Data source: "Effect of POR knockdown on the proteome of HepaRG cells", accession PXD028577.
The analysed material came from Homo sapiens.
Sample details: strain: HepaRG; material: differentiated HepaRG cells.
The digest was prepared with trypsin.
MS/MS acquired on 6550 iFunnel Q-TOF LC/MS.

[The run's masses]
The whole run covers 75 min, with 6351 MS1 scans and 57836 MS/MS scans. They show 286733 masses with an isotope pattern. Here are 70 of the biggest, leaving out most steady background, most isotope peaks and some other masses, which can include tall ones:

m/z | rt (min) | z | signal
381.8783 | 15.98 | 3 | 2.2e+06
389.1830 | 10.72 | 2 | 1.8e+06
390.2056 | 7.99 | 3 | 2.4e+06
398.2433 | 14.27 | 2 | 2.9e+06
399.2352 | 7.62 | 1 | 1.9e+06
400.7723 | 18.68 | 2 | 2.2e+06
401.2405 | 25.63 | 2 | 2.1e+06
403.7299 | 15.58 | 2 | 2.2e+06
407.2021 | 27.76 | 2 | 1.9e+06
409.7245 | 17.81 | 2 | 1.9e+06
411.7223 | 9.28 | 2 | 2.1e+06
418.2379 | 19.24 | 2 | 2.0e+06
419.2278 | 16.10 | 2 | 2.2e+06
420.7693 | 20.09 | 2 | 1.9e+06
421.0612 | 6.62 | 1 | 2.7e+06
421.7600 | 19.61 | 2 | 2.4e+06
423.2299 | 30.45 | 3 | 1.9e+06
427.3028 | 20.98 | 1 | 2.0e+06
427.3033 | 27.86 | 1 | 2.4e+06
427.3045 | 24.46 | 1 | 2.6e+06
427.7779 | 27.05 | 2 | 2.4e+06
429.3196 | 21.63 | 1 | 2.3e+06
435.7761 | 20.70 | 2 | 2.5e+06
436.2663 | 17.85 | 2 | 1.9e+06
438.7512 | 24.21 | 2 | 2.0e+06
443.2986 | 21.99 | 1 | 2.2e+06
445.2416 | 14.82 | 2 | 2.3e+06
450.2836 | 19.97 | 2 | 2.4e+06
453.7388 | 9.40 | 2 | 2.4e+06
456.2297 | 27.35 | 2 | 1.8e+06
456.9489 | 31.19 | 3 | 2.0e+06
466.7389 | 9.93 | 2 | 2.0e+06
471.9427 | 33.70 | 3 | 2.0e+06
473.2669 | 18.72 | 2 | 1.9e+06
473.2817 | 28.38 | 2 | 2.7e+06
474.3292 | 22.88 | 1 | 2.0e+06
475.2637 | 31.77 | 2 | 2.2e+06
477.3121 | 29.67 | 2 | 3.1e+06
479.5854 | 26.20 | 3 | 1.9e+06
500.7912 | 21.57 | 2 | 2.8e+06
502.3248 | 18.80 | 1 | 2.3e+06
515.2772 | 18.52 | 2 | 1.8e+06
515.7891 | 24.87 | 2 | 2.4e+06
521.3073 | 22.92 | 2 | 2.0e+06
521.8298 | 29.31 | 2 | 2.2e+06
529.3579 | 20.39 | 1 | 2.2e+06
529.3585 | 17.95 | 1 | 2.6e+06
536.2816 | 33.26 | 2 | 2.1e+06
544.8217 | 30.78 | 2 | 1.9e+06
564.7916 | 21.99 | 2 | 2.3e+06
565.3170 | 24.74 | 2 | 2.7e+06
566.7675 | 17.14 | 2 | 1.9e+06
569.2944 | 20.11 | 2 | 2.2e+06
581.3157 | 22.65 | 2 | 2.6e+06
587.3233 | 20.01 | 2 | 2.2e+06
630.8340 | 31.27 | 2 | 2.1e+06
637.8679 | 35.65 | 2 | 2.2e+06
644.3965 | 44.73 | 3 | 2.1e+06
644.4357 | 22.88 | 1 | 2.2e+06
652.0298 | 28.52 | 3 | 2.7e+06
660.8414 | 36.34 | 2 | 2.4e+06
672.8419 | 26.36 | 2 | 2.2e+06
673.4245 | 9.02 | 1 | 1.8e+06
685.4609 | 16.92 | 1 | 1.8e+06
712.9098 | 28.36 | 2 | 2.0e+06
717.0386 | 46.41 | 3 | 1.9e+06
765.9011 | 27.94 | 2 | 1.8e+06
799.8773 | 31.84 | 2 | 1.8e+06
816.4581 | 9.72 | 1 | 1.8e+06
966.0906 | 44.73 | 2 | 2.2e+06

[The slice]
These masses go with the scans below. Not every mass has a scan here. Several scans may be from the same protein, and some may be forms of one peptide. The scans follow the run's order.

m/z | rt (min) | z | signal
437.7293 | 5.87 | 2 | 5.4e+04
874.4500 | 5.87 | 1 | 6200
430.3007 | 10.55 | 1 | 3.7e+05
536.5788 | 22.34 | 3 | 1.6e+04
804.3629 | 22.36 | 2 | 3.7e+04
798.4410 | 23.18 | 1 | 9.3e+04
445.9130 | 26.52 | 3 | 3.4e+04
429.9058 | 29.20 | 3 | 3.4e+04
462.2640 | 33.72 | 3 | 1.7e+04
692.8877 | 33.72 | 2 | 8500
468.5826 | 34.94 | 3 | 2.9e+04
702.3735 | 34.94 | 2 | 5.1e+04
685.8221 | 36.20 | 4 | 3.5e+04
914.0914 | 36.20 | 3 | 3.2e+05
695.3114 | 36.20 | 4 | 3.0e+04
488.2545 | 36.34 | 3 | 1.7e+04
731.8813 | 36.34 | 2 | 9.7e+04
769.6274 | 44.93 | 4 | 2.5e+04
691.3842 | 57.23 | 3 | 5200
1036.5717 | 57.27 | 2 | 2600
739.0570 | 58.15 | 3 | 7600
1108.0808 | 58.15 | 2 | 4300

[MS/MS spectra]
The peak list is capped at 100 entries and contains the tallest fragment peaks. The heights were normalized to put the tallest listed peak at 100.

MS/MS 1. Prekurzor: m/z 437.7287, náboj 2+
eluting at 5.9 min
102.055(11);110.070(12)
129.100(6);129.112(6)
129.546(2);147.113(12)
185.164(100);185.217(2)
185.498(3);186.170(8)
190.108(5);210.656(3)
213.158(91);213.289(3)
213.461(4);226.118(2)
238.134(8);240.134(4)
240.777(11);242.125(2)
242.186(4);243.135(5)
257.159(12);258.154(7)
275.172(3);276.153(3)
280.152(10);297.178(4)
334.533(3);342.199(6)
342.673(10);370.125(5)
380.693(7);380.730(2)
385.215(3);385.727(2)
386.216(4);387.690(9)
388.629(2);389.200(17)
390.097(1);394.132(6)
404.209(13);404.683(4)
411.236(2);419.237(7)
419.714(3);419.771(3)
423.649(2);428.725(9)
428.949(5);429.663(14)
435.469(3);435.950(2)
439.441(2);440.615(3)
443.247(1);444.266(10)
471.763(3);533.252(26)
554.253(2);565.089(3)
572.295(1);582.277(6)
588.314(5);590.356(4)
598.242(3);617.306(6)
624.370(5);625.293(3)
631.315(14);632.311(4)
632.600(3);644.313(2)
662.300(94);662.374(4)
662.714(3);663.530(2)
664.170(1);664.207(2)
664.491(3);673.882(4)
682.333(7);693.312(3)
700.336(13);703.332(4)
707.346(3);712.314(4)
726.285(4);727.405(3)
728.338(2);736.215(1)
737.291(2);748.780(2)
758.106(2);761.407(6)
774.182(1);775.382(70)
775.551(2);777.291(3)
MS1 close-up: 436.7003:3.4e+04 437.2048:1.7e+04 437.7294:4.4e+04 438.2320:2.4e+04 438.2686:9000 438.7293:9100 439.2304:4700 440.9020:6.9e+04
Peptide matches:
  VLEEEQK [0.99]
Source protein: Ubiquinone biosynthesis protein COQ9, mitochondrial (COQ9, O75208)
Fragment ions: 102.055 immonium E | 129.100 y1-H2O | 147.113 y1 | 185.164 a2 | 186.170 a2 iso1 | 213.158 b2 | 257.159 y2-H2O | 275.172 y2 | 342.199 b3 | 404.209 y3 | 428.725 precursor-H2O 2+ | 533.252 y4 | 582.277 b5-H2O | 662.300 y5 | 728.338 b6 | 775.382 y6

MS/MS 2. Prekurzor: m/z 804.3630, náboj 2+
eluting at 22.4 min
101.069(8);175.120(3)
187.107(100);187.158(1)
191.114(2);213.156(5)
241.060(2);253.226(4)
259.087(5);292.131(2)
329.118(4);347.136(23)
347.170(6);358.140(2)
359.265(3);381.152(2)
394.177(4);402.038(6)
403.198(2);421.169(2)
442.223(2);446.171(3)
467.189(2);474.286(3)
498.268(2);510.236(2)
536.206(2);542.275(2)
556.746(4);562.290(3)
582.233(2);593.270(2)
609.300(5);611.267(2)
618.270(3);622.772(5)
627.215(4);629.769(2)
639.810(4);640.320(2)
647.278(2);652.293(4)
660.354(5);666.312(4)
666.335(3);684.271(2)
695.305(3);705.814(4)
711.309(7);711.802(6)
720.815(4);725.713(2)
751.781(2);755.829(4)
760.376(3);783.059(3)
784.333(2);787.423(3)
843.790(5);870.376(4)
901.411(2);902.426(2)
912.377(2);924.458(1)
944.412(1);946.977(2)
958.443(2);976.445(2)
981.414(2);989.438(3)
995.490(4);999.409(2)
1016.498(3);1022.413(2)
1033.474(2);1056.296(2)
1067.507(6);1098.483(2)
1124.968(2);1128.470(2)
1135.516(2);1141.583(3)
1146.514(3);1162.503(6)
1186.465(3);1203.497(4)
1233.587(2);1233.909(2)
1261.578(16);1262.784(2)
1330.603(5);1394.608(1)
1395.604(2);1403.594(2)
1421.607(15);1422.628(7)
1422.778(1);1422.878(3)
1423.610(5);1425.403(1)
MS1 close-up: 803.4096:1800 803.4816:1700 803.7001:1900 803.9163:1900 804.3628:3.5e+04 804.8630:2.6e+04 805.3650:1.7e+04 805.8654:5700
Peptide matches:
  AFQYVETHGEVC[+57.0215]PA [0.99]
Source protein: Thioredoxin-dependent peroxide reductase, mitochondrial (PRDX3, P30048)
Fragment ions: 101.069 immonium Q | 187.107 y2 | 191.114 a2 | 347.136 y3 | 347.170 b3 | 446.171 GEVC[+57.0215] internal | 510.236 b4 | 609.300 b5 | 622.772 b11-NH3 2+ | 695.305 y12 2+ | 711.309 b12 2+ | 870.376 y8 | 958.443 b8-H2O | 976.445 b8 | 981.414 y9-H2O | 999.409 y9 | 1033.474 b9 | 1098.483 y10 | 1162.503 b10 | 1233.587 a11 | 1261.578 b11 | 1403.594 b12-H2O | 1421.607 b12

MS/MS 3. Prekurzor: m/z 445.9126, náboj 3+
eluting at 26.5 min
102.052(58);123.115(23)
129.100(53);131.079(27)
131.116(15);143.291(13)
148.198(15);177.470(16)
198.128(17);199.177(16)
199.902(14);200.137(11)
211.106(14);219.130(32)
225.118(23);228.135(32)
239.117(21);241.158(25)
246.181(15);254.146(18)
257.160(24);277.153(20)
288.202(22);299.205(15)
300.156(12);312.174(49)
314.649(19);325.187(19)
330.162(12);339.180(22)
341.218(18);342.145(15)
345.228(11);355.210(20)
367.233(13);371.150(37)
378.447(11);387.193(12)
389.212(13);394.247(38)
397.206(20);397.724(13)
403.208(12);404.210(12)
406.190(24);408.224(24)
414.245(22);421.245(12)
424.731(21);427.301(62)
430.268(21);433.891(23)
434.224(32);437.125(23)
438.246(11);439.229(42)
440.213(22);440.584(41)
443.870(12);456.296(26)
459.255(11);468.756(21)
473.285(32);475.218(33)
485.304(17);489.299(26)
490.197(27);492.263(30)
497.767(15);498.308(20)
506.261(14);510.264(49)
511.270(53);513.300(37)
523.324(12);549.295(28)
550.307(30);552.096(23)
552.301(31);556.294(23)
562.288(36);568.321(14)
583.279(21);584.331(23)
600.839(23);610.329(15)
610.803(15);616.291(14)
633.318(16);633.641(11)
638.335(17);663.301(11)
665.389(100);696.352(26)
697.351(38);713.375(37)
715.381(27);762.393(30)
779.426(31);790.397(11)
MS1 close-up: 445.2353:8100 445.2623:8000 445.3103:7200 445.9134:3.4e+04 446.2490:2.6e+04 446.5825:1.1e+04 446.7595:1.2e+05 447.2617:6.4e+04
Peptide matches:
  [+43.0058]-VKLEAEIATYR [0.70]
  other [0.30]
Source protein: Keratin, type I cytoskeletal 18 (KRT18, P05783) (or a close relative), if the peptide is right
Fragment ions: 254.146 b2-NH3 | 257.160 b4 2+ | 312.174 y5 2+ | 367.233 b3-NH3 | 403.208 y7-H2O 2+ | 439.229 y3 | 485.304 a4 | 492.263 y4-H2O | 510.264 y4 | 513.300 b4 | 584.331 b5 | 696.352 b6-NH3 | 713.375 b6

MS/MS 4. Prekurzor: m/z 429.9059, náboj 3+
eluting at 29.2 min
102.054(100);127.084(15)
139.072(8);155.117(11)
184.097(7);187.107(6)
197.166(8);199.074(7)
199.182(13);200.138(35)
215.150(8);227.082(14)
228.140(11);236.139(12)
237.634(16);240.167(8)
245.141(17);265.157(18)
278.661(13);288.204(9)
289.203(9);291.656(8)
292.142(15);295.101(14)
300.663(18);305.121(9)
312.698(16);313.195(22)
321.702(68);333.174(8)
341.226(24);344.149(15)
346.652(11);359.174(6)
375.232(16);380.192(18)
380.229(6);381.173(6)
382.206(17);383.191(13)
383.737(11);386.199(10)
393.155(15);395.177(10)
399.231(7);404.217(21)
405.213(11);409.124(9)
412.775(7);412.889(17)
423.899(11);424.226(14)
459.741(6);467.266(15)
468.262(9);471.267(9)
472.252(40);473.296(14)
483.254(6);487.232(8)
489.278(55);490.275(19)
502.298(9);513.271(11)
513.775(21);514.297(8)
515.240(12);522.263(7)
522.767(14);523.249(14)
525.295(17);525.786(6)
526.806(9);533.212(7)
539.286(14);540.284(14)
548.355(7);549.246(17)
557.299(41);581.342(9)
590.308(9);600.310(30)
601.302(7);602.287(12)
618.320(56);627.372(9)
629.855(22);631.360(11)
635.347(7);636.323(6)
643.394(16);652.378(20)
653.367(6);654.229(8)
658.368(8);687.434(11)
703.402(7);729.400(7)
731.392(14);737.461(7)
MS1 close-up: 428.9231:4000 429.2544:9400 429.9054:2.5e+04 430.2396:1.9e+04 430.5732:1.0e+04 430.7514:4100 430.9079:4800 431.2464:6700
Peptide matches:
  [+43.0058]-NLKASLENSLR [0.60]
  NLK[+43.0058]ASLENSLR [0.20]
  other [0.20]
Source protein: Keratin, type I cytoskeletal 18 (KRT18, P05783) (or a close relative), if the peptide is right
Fragment ions for the leading candidate: 102.054 immonium E | 236.139 y4-H2O 2+ | 245.141 y4 2+ | 288.204 y2 | 300.663 y5-H2O 2+ | 375.232 y3 | 382.206 b3-NH3 | 399.231 b3 | 423.899 precursor-H2O 3+ | 424.226 precursor-NH3 3+ | 471.267 y4-H2O | 472.252 y4-NH3 | 489.278 y4 | 539.286 b5-H2O | 540.284 b5-NH3 | 557.299 b5 | 600.310 y5-H2O | 601.302 y5-NH3 | 618.320 y5 | 652.378 b6-H2O | 653.367 b6-NH3 | 731.392 y6

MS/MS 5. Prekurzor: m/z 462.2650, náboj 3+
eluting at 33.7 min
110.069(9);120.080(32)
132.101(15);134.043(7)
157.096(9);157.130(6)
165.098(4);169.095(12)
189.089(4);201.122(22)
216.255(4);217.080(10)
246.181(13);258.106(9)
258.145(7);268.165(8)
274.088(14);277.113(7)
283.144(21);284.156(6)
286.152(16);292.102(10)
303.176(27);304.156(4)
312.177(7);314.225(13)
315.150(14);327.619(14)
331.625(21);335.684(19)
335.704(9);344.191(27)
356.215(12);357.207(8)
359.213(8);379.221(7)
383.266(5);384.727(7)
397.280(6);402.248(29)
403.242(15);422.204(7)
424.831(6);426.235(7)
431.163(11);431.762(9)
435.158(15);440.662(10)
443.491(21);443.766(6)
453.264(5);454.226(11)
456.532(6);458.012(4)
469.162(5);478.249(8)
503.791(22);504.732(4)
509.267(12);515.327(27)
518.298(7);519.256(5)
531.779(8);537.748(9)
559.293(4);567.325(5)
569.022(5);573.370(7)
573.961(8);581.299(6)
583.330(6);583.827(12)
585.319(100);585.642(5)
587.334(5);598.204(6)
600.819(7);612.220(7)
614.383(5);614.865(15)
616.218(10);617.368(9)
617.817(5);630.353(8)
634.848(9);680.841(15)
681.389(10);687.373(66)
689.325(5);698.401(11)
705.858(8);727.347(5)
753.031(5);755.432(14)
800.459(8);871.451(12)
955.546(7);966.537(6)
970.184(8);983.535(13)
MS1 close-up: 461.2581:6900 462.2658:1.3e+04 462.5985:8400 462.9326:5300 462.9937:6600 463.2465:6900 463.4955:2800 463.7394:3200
Peptide matches:
  KIDDLIGDLVQR [0.99]
Source protein: Bis(5'-adenosyl)-triphosphatase ENPP4 (ENPP4, Q9Y6X5)
Fragment ions: 284.156 b5-H2O 2+ | 286.152 y2-NH3 | 303.176 y2 | 344.191 y6 2+ | 357.207 b3 | 402.248 y3 | 454.226 b4-H2O | 515.327 y4 | 585.319 b5 | 630.353 y5 | 687.373 y6 | 698.401 b6 | 755.432 b7 | 800.459 y7 | 955.546 a9 | 983.535 b9

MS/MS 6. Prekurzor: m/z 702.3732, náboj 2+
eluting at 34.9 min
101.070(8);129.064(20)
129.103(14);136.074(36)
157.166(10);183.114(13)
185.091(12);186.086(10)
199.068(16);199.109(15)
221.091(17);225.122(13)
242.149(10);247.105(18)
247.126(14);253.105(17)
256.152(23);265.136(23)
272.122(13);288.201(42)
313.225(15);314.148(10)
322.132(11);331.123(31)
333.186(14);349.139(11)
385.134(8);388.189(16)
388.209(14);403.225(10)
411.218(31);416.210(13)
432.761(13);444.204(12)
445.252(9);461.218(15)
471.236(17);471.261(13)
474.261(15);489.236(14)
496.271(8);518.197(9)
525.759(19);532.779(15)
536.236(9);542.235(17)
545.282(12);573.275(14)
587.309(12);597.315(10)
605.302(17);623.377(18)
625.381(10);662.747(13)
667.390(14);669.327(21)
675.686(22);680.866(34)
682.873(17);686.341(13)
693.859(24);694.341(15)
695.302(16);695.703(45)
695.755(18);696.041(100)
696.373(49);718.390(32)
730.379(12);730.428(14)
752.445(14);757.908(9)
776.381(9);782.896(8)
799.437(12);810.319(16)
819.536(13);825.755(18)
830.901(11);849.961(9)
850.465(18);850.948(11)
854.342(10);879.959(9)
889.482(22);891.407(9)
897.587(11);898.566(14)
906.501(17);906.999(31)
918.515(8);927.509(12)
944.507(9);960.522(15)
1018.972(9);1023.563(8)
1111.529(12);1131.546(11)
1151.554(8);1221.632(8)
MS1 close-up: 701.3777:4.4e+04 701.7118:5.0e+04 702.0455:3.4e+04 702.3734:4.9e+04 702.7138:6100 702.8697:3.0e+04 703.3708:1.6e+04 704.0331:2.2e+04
Peptide matches:
  SQDLAK[+43.0058]IMADIR [0.90]
Source protein: Keratin, type I cytoskeletal 18 (KRT18, P05783) (or a close relative)
Fragment ions: 101.070 immonium Q | 199.068 b2-NH3 | 288.201 y2 | 331.123 b3 | 403.225 y3 | 416.210 a4 | 444.204 b4 | 445.252 y7 2+ | 474.261 y4 | 605.302 y5 | 669.327 b6-NH3 | 686.341 b6 | 693.859 precursor-NH3 2+ | 718.390 y6 | 799.437 b7 | 889.482 y7 | 960.522 y8

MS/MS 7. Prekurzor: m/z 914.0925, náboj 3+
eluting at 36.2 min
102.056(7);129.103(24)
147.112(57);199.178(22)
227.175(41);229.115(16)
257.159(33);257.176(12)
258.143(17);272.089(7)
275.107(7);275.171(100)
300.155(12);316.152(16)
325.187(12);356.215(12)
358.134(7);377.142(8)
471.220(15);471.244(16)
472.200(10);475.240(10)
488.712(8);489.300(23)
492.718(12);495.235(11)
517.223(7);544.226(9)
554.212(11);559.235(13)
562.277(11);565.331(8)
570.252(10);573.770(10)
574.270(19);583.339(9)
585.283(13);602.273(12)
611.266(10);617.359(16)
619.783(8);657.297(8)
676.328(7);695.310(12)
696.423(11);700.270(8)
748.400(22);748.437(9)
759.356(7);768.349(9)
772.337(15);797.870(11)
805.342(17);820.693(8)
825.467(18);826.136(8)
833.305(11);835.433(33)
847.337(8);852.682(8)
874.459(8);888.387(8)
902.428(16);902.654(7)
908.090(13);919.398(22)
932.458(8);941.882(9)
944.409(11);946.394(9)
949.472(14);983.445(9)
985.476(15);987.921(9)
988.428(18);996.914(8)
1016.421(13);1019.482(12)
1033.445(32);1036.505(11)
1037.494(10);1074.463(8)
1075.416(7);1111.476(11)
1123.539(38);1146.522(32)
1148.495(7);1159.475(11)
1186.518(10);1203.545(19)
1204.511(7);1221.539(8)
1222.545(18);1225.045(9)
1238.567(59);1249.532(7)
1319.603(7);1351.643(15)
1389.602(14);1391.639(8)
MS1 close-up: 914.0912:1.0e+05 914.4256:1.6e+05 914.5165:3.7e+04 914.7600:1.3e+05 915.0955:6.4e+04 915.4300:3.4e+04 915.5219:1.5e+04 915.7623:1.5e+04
Peptide matches:
  LLEDGEDFNLGDALDSSNSMQTIQK [0.99]
Source protein: Keratin, type I cytoskeletal 18 (KRT18, P05783) (or a close relative)
Fragment ions: 102.056 immonium E | 129.103 y1-H2O | 147.112 y1 | 199.178 a2 | 227.175 b2 | 229.115 LD internal | 257.159 y2-H2O | 258.143 y2-NH3 | 275.171 y2 | 300.155 DAL internal | 316.152 LDS internal | 356.215 b3 | 377.142 DFN internal | 471.244 b4 | 475.240 y8 2+ | 489.300 y4 | 562.277 y10 2+ | 611.266 y11-NH3 2+ | 617.359 y5 | 619.783 y11 2+ | 657.297 b6 | 676.328 y12 2+ | 748.400 y6 | 772.337 b7 | 797.870 y15 2+ | 835.433 y7 | 902.428 y17-H2O 2+ | 908.090 precursor-H2O 3+ | 919.398 b8 | 932.458 y8-NH3 | 949.472 y8 | 1016.421 b9-NH3 | 1019.482 y9-NH3 | 1033.445 b9 | 1036.505 y9 | 1123.539 y10 | 1146.522 b10 | 1186.518 b11-NH3 | 1203.545 b11 | 1221.539 y11-NH3 | 1238.567 y11 | 1351.643 y12 | 1389.602 b13

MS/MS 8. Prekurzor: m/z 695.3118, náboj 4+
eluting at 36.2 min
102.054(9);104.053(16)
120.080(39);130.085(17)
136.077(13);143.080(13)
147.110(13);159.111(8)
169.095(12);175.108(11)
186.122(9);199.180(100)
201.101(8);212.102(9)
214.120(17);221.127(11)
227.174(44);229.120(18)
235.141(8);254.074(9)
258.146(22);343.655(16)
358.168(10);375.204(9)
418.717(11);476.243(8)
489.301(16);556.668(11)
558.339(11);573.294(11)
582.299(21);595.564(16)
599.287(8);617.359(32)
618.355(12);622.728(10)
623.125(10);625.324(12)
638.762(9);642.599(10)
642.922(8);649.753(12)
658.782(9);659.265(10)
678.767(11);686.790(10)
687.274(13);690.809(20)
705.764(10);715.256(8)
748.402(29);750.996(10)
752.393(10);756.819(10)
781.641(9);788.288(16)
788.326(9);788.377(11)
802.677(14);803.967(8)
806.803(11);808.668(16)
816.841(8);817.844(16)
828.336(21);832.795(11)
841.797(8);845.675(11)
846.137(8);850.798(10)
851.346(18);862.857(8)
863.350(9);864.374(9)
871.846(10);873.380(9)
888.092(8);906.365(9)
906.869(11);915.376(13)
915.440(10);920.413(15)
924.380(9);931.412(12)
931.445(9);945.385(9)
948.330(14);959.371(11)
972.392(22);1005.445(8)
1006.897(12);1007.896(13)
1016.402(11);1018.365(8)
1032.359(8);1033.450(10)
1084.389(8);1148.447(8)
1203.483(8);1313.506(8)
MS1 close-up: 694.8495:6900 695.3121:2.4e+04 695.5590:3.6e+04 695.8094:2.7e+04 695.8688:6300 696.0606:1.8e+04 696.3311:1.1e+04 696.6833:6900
Peptide matches:
  LLEDGEDFNLGDALDSSNSMQTIQK with a potassium ion in place of a proton (+37.956 Da) (unlocalised) [0.40]
  other [0.60]
Source protein: Keratin, type I cytoskeletal 18 (KRT18, P05783) (or a close relative), if the peptide is right
Fragment ions: 102.054 immonium E | 104.053 immonium M | 120.080 immonium F | 130.085 y1-NH3 | 147.110 y1 | 199.180 a2 | 227.174 b2 | 258.146 y2-NH3 | 489.301 y4 | 617.359 y5 | 638.762 y11 2+ | 686.790 y12-NH3 2+ | 690.809 precursor-H2O 4+ | 748.402 y6 | 788.326 y14 2+ | 816.841 y15 2+ | 864.374 y16-H2O 2+ | 873.380 y16 2+ | 931.445 y8-H2O | 1005.445 a9 | 1016.402 b9-NH3 | 1033.450 b9 | 1203.483 y22-NH3 2+

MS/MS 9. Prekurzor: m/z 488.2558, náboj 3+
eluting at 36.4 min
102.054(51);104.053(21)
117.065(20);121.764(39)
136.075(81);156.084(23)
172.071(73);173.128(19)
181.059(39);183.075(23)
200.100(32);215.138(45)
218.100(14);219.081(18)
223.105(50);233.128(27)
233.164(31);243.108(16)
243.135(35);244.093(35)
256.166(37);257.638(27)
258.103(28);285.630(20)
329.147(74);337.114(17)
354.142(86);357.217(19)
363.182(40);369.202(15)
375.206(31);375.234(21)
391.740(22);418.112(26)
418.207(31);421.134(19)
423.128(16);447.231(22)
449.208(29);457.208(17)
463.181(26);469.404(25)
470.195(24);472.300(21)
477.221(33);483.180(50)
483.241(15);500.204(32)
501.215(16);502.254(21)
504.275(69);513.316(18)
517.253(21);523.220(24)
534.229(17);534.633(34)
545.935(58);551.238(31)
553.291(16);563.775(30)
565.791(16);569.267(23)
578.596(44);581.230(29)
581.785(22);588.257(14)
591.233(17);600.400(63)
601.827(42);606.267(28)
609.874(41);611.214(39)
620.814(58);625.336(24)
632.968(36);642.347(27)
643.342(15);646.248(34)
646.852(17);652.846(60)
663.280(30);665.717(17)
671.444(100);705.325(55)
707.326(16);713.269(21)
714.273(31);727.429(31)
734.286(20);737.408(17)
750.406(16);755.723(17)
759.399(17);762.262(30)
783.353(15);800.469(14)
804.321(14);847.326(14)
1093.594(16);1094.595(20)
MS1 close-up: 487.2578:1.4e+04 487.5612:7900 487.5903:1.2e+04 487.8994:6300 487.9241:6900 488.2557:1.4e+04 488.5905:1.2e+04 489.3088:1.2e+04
Peptide matches:
  [+43.0058]-QAQEYEALLNIK [0.90]
Source protein: Keratin, type I cytoskeletal 18 (KRT18, P05783) (or a close relative)
Fragment ions: 102.054 immonium E | 136.075 immonium Y | 172.071 b1 | 243.108 b2 | 354.142 b3-NH3 | 357.217 y3-NH3 | 391.740 y7-H2O 2+ | 483.180 b4-NH3 | 500.204 b4 | 600.400 y5 | 601.827 y10-H2O 2+ | 646.248 b5-NH3 | 663.280 b5 | 671.444 y6

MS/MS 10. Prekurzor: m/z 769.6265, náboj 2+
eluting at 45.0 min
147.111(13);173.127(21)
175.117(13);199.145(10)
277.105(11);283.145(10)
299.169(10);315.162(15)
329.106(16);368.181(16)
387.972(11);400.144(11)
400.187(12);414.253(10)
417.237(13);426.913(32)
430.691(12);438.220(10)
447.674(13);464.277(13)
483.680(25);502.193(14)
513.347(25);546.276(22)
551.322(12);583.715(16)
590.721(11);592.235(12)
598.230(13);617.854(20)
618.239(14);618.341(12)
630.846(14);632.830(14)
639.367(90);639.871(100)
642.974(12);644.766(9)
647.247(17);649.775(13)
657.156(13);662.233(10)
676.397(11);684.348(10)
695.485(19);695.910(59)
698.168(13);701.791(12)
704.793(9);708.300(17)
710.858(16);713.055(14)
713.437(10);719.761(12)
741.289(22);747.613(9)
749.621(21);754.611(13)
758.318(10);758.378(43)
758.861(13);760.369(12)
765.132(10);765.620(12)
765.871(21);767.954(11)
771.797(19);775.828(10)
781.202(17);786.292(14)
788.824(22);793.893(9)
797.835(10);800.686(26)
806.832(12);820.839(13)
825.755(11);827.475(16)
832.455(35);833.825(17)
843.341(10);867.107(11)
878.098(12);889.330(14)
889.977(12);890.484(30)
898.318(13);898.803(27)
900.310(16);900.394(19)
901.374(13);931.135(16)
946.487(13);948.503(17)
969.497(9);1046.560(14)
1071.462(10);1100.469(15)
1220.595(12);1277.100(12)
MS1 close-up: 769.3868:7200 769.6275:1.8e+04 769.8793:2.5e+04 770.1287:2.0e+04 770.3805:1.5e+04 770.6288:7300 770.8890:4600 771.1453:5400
Peptide matches: unassigned

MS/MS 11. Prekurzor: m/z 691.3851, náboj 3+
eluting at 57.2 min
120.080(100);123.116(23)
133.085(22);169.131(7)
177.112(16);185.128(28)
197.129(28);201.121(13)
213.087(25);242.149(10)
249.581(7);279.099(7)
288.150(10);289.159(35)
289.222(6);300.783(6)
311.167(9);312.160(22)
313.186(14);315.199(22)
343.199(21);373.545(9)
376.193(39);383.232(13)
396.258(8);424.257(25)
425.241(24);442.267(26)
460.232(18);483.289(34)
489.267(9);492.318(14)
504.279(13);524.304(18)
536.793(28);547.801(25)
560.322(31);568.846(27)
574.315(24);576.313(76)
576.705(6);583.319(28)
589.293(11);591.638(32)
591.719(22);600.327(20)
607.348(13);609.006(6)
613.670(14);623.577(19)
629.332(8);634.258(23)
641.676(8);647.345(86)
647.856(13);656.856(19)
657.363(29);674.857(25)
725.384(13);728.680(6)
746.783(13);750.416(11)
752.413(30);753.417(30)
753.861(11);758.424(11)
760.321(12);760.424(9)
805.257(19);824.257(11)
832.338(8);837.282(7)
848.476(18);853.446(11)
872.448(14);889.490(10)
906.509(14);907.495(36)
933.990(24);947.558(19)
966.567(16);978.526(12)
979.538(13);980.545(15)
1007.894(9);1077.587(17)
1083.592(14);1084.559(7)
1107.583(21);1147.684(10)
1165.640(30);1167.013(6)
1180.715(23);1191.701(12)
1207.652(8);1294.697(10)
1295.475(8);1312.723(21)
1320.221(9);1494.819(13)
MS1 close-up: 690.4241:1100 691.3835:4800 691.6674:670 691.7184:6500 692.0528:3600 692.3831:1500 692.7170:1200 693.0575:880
Peptide matches:
  AGLTVDPVIVEAFLASLSNR [0.99]
Source protein: Phosphatidylinositol 4-kinase alpha (PI4KA, P42356)
Fragment ions: 120.080 immonium F | 242.149 b3 | 289.159 y2 | 315.199 a4 | 343.199 b4 | 376.193 y3 | 424.257 b5-H2O | 425.241 DPVI internal | 442.267 b5 | 576.313 y5 | 629.332 y6-H2O | 647.345 y6 | 753.417 b8 | 758.424 y14 2+ | 760.424 y7 | 848.476 b9-H2O | 889.490 y8-H2O | 907.495 y8 | 947.558 b10-H2O | 978.526 y9 | 979.538 y9 iso1 | 980.545 y9 iso2 | 1107.583 y10 | 1165.640 b12 | 1294.697 b13-H2O | 1312.723 b13

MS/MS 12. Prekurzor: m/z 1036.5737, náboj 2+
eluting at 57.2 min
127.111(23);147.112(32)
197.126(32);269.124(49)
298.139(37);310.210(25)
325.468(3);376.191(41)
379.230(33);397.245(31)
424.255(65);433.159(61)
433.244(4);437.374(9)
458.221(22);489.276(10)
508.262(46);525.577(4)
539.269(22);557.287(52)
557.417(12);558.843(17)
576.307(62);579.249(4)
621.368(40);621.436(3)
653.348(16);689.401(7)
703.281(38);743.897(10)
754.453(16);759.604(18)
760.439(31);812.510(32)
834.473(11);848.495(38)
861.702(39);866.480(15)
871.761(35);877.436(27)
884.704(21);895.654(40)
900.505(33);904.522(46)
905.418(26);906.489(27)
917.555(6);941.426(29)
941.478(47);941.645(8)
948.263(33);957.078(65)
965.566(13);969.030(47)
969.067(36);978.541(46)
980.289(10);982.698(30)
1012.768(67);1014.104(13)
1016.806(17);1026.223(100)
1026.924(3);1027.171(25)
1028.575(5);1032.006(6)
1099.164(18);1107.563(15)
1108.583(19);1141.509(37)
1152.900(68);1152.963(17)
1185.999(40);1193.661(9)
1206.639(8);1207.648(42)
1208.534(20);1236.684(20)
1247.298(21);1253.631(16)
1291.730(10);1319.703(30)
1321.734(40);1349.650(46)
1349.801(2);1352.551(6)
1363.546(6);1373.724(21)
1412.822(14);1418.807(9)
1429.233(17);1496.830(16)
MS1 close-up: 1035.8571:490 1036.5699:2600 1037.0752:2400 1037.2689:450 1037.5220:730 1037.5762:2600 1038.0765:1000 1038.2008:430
The same neutral mass as scan 11, at another charge and at about the same time. Shared peaks include scan 11's y3, y5, y7, y9 and y10.
Peptide matches:
  AGLTVDPVIVEAFLASLSNR [0.90]
Source protein: Phosphatidylinositol 4-kinase alpha (PI4KA, P42356)
Fragment ions: 376.191 y3 | 424.255 b5-H2O | 489.276 y4 | 557.287 b6 | 576.307 y5 | 760.439 y7 | 848.495 b9-H2O | 965.566 b10 | 978.541 y9 | 1107.563 y10 | 1206.639 y11 | 1418.807 y13 | 1496.830 b15

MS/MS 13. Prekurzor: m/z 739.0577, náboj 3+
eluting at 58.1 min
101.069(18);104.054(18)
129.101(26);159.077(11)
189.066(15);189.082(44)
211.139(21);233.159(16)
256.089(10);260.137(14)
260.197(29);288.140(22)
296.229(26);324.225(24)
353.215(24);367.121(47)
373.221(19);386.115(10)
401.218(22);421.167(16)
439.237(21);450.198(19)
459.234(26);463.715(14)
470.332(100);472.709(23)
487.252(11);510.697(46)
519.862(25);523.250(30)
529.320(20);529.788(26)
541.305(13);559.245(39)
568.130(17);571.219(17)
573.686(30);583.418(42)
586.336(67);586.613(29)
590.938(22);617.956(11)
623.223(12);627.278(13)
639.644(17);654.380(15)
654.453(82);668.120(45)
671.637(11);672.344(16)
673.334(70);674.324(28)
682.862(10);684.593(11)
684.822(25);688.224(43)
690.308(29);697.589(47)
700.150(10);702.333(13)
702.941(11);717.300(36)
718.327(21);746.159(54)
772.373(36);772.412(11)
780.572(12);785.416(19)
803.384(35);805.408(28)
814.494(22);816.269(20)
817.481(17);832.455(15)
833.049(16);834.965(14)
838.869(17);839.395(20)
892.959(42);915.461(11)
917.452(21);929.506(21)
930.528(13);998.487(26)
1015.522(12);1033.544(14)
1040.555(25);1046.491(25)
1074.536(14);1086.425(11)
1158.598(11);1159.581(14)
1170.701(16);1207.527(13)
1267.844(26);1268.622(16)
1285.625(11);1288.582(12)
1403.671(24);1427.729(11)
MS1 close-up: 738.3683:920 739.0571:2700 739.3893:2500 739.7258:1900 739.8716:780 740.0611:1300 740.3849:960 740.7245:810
Peptide matches:
  MGVLDGVLMELQDC[+57.0215]ALPLLK [0.99]
Source protein: Malate dehydrogenase, cytoplasmic (MDH1, P40925)
Fragment ions: 101.069 immonium Q | 104.054 immonium M | 129.101 y1-H2O | 189.066 b2 | 260.197 y2 | 288.140 b3 | 324.225 LPL internal | 401.218 b4 | 470.332 y4 | 583.418 y5 | 654.453 y6 | 672.344 b7 | 772.412 y13 2+ | 785.416 b8 | 814.494 y7 | 929.506 y8 | 1033.544 y19-H2O 2+ | 1040.555 y9-NH3 | 1158.598 b11 | 1268.622 b12-H2O

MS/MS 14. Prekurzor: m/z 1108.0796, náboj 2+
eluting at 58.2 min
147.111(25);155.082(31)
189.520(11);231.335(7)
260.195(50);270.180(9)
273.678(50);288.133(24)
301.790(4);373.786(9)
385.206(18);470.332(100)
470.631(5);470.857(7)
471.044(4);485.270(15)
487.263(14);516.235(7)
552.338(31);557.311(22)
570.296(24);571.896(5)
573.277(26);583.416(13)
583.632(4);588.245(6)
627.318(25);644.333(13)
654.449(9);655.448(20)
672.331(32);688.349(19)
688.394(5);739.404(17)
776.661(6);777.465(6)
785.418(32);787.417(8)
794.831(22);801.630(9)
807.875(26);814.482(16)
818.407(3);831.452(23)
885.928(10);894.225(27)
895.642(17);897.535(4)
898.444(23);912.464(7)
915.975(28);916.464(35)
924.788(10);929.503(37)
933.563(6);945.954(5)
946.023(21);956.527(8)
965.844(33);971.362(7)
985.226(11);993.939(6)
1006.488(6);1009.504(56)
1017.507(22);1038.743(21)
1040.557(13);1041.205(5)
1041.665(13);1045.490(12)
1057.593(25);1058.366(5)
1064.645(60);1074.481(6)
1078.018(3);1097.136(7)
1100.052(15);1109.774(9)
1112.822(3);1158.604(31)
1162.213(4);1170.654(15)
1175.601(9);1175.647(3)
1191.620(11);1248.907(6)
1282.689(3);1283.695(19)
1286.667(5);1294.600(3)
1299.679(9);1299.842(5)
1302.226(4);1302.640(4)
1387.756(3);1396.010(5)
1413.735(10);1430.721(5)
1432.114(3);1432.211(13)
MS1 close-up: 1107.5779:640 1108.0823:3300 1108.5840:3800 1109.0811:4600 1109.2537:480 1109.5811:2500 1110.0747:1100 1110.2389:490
Same neutral mass as scan 13, in a different charge state and at about the same time. Recurring here: scan 13's b8, b11, y2, y4, y5, y6, y7 and y8.
Peptide matches:
  MGVLDGVLMELQDC[+57.0215]ALPLLK [0.99]
Source protein: Malate dehydrogenase, cytoplasmic (MDH1, P40925)
Fragment ions: 147.111 y1 | 260.195 y2 | 270.180 GVL internal | 288.133 b3 | 385.206 GVLD internal | 470.332 y4 | 573.277 b6 | 583.416 y5 | 654.449 y6 | 672.331 b7 | 785.418 b8 | 814.482 y7 | 898.444 b9-H2O | 912.464 y8-NH3 | 916.464 b9 | 929.503 y8 | 1017.507 a10 | 1040.557 y9-NH3 | 1045.490 b10 | 1158.604 b11 | 1170.654 y10 | 1282.689 y11-NH3 | 1286.667 b12 | 1299.679 y11 | 1413.735 y12-NH3 | 1430.721 y12

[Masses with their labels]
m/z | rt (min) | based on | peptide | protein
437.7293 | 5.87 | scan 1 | VLEEEQK | COQ9
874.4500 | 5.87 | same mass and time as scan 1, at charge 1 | VLEEEQK | COQ9
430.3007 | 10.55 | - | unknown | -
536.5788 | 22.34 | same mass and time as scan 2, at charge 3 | AFQYVETHGEVC[+57.0215]PA | PRDX3
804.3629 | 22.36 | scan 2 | AFQYVETHGEVC[+57.0215]PA | PRDX3
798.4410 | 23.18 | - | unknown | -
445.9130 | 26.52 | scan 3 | [+43.0058]-VKLEAEIATYR (uncertain) | KRT18 (or a close relative), if the peptide is right
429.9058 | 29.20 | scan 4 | [+43.0058]-NLKASLENSLR (uncertain) | KRT18 (or a close relative), if the peptide is right
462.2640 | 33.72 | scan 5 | KIDDLIGDLVQR | ENPP4
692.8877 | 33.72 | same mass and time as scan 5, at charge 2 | KIDDLIGDLVQR | ENPP4
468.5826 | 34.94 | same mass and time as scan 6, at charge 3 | SQDLAK[+43.0058]IMADIR | KRT18 (or a close relative)
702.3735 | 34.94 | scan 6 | SQDLAK[+43.0058]IMADIR | KRT18 (or a close relative)
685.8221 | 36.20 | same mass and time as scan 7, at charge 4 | LLEDGEDFNLGDALDSSNSMQTIQK | KRT18 (or a close relative)
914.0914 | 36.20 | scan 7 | LLEDGEDFNLGDALDSSNSMQTIQK | KRT18 (or a close relative)
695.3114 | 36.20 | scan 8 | LLEDGEDFNLGDALDSSNSMQTIQK + a potassium ion in place of a proton (+37.956 Da) (site open) (only a guess) | KRT18 (or a close relative), if the peptide is right
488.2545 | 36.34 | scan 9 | [+43.0058]-QAQEYEALLNIK | KRT18 (or a close relative)
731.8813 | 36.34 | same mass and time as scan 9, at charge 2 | [+43.0058]-QAQEYEALLNIK | KRT18 (or a close relative)
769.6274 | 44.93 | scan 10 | unknown | -
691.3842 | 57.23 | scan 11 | AGLTVDPVIVEAFLASLSNR | PI4KA
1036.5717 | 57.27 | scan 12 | AGLTVDPVIVEAFLASLSNR | PI4KA
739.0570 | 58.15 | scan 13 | MGVLDGVLMELQDC[+57.0215]ALPLLK | MDH1
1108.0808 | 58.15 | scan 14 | MGVLDGVLMELQDC[+57.0215]ALPLLK | MDH1

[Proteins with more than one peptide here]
- Scans 6, 7 and 9: 3 peptides of Keratin, type I cytoskeletal 18 (KRT18, P05783). These scans cover residues 242-253, 359-370 and 383-407 of its 430 residues. Scans 3, 4 and 8 may belong here too.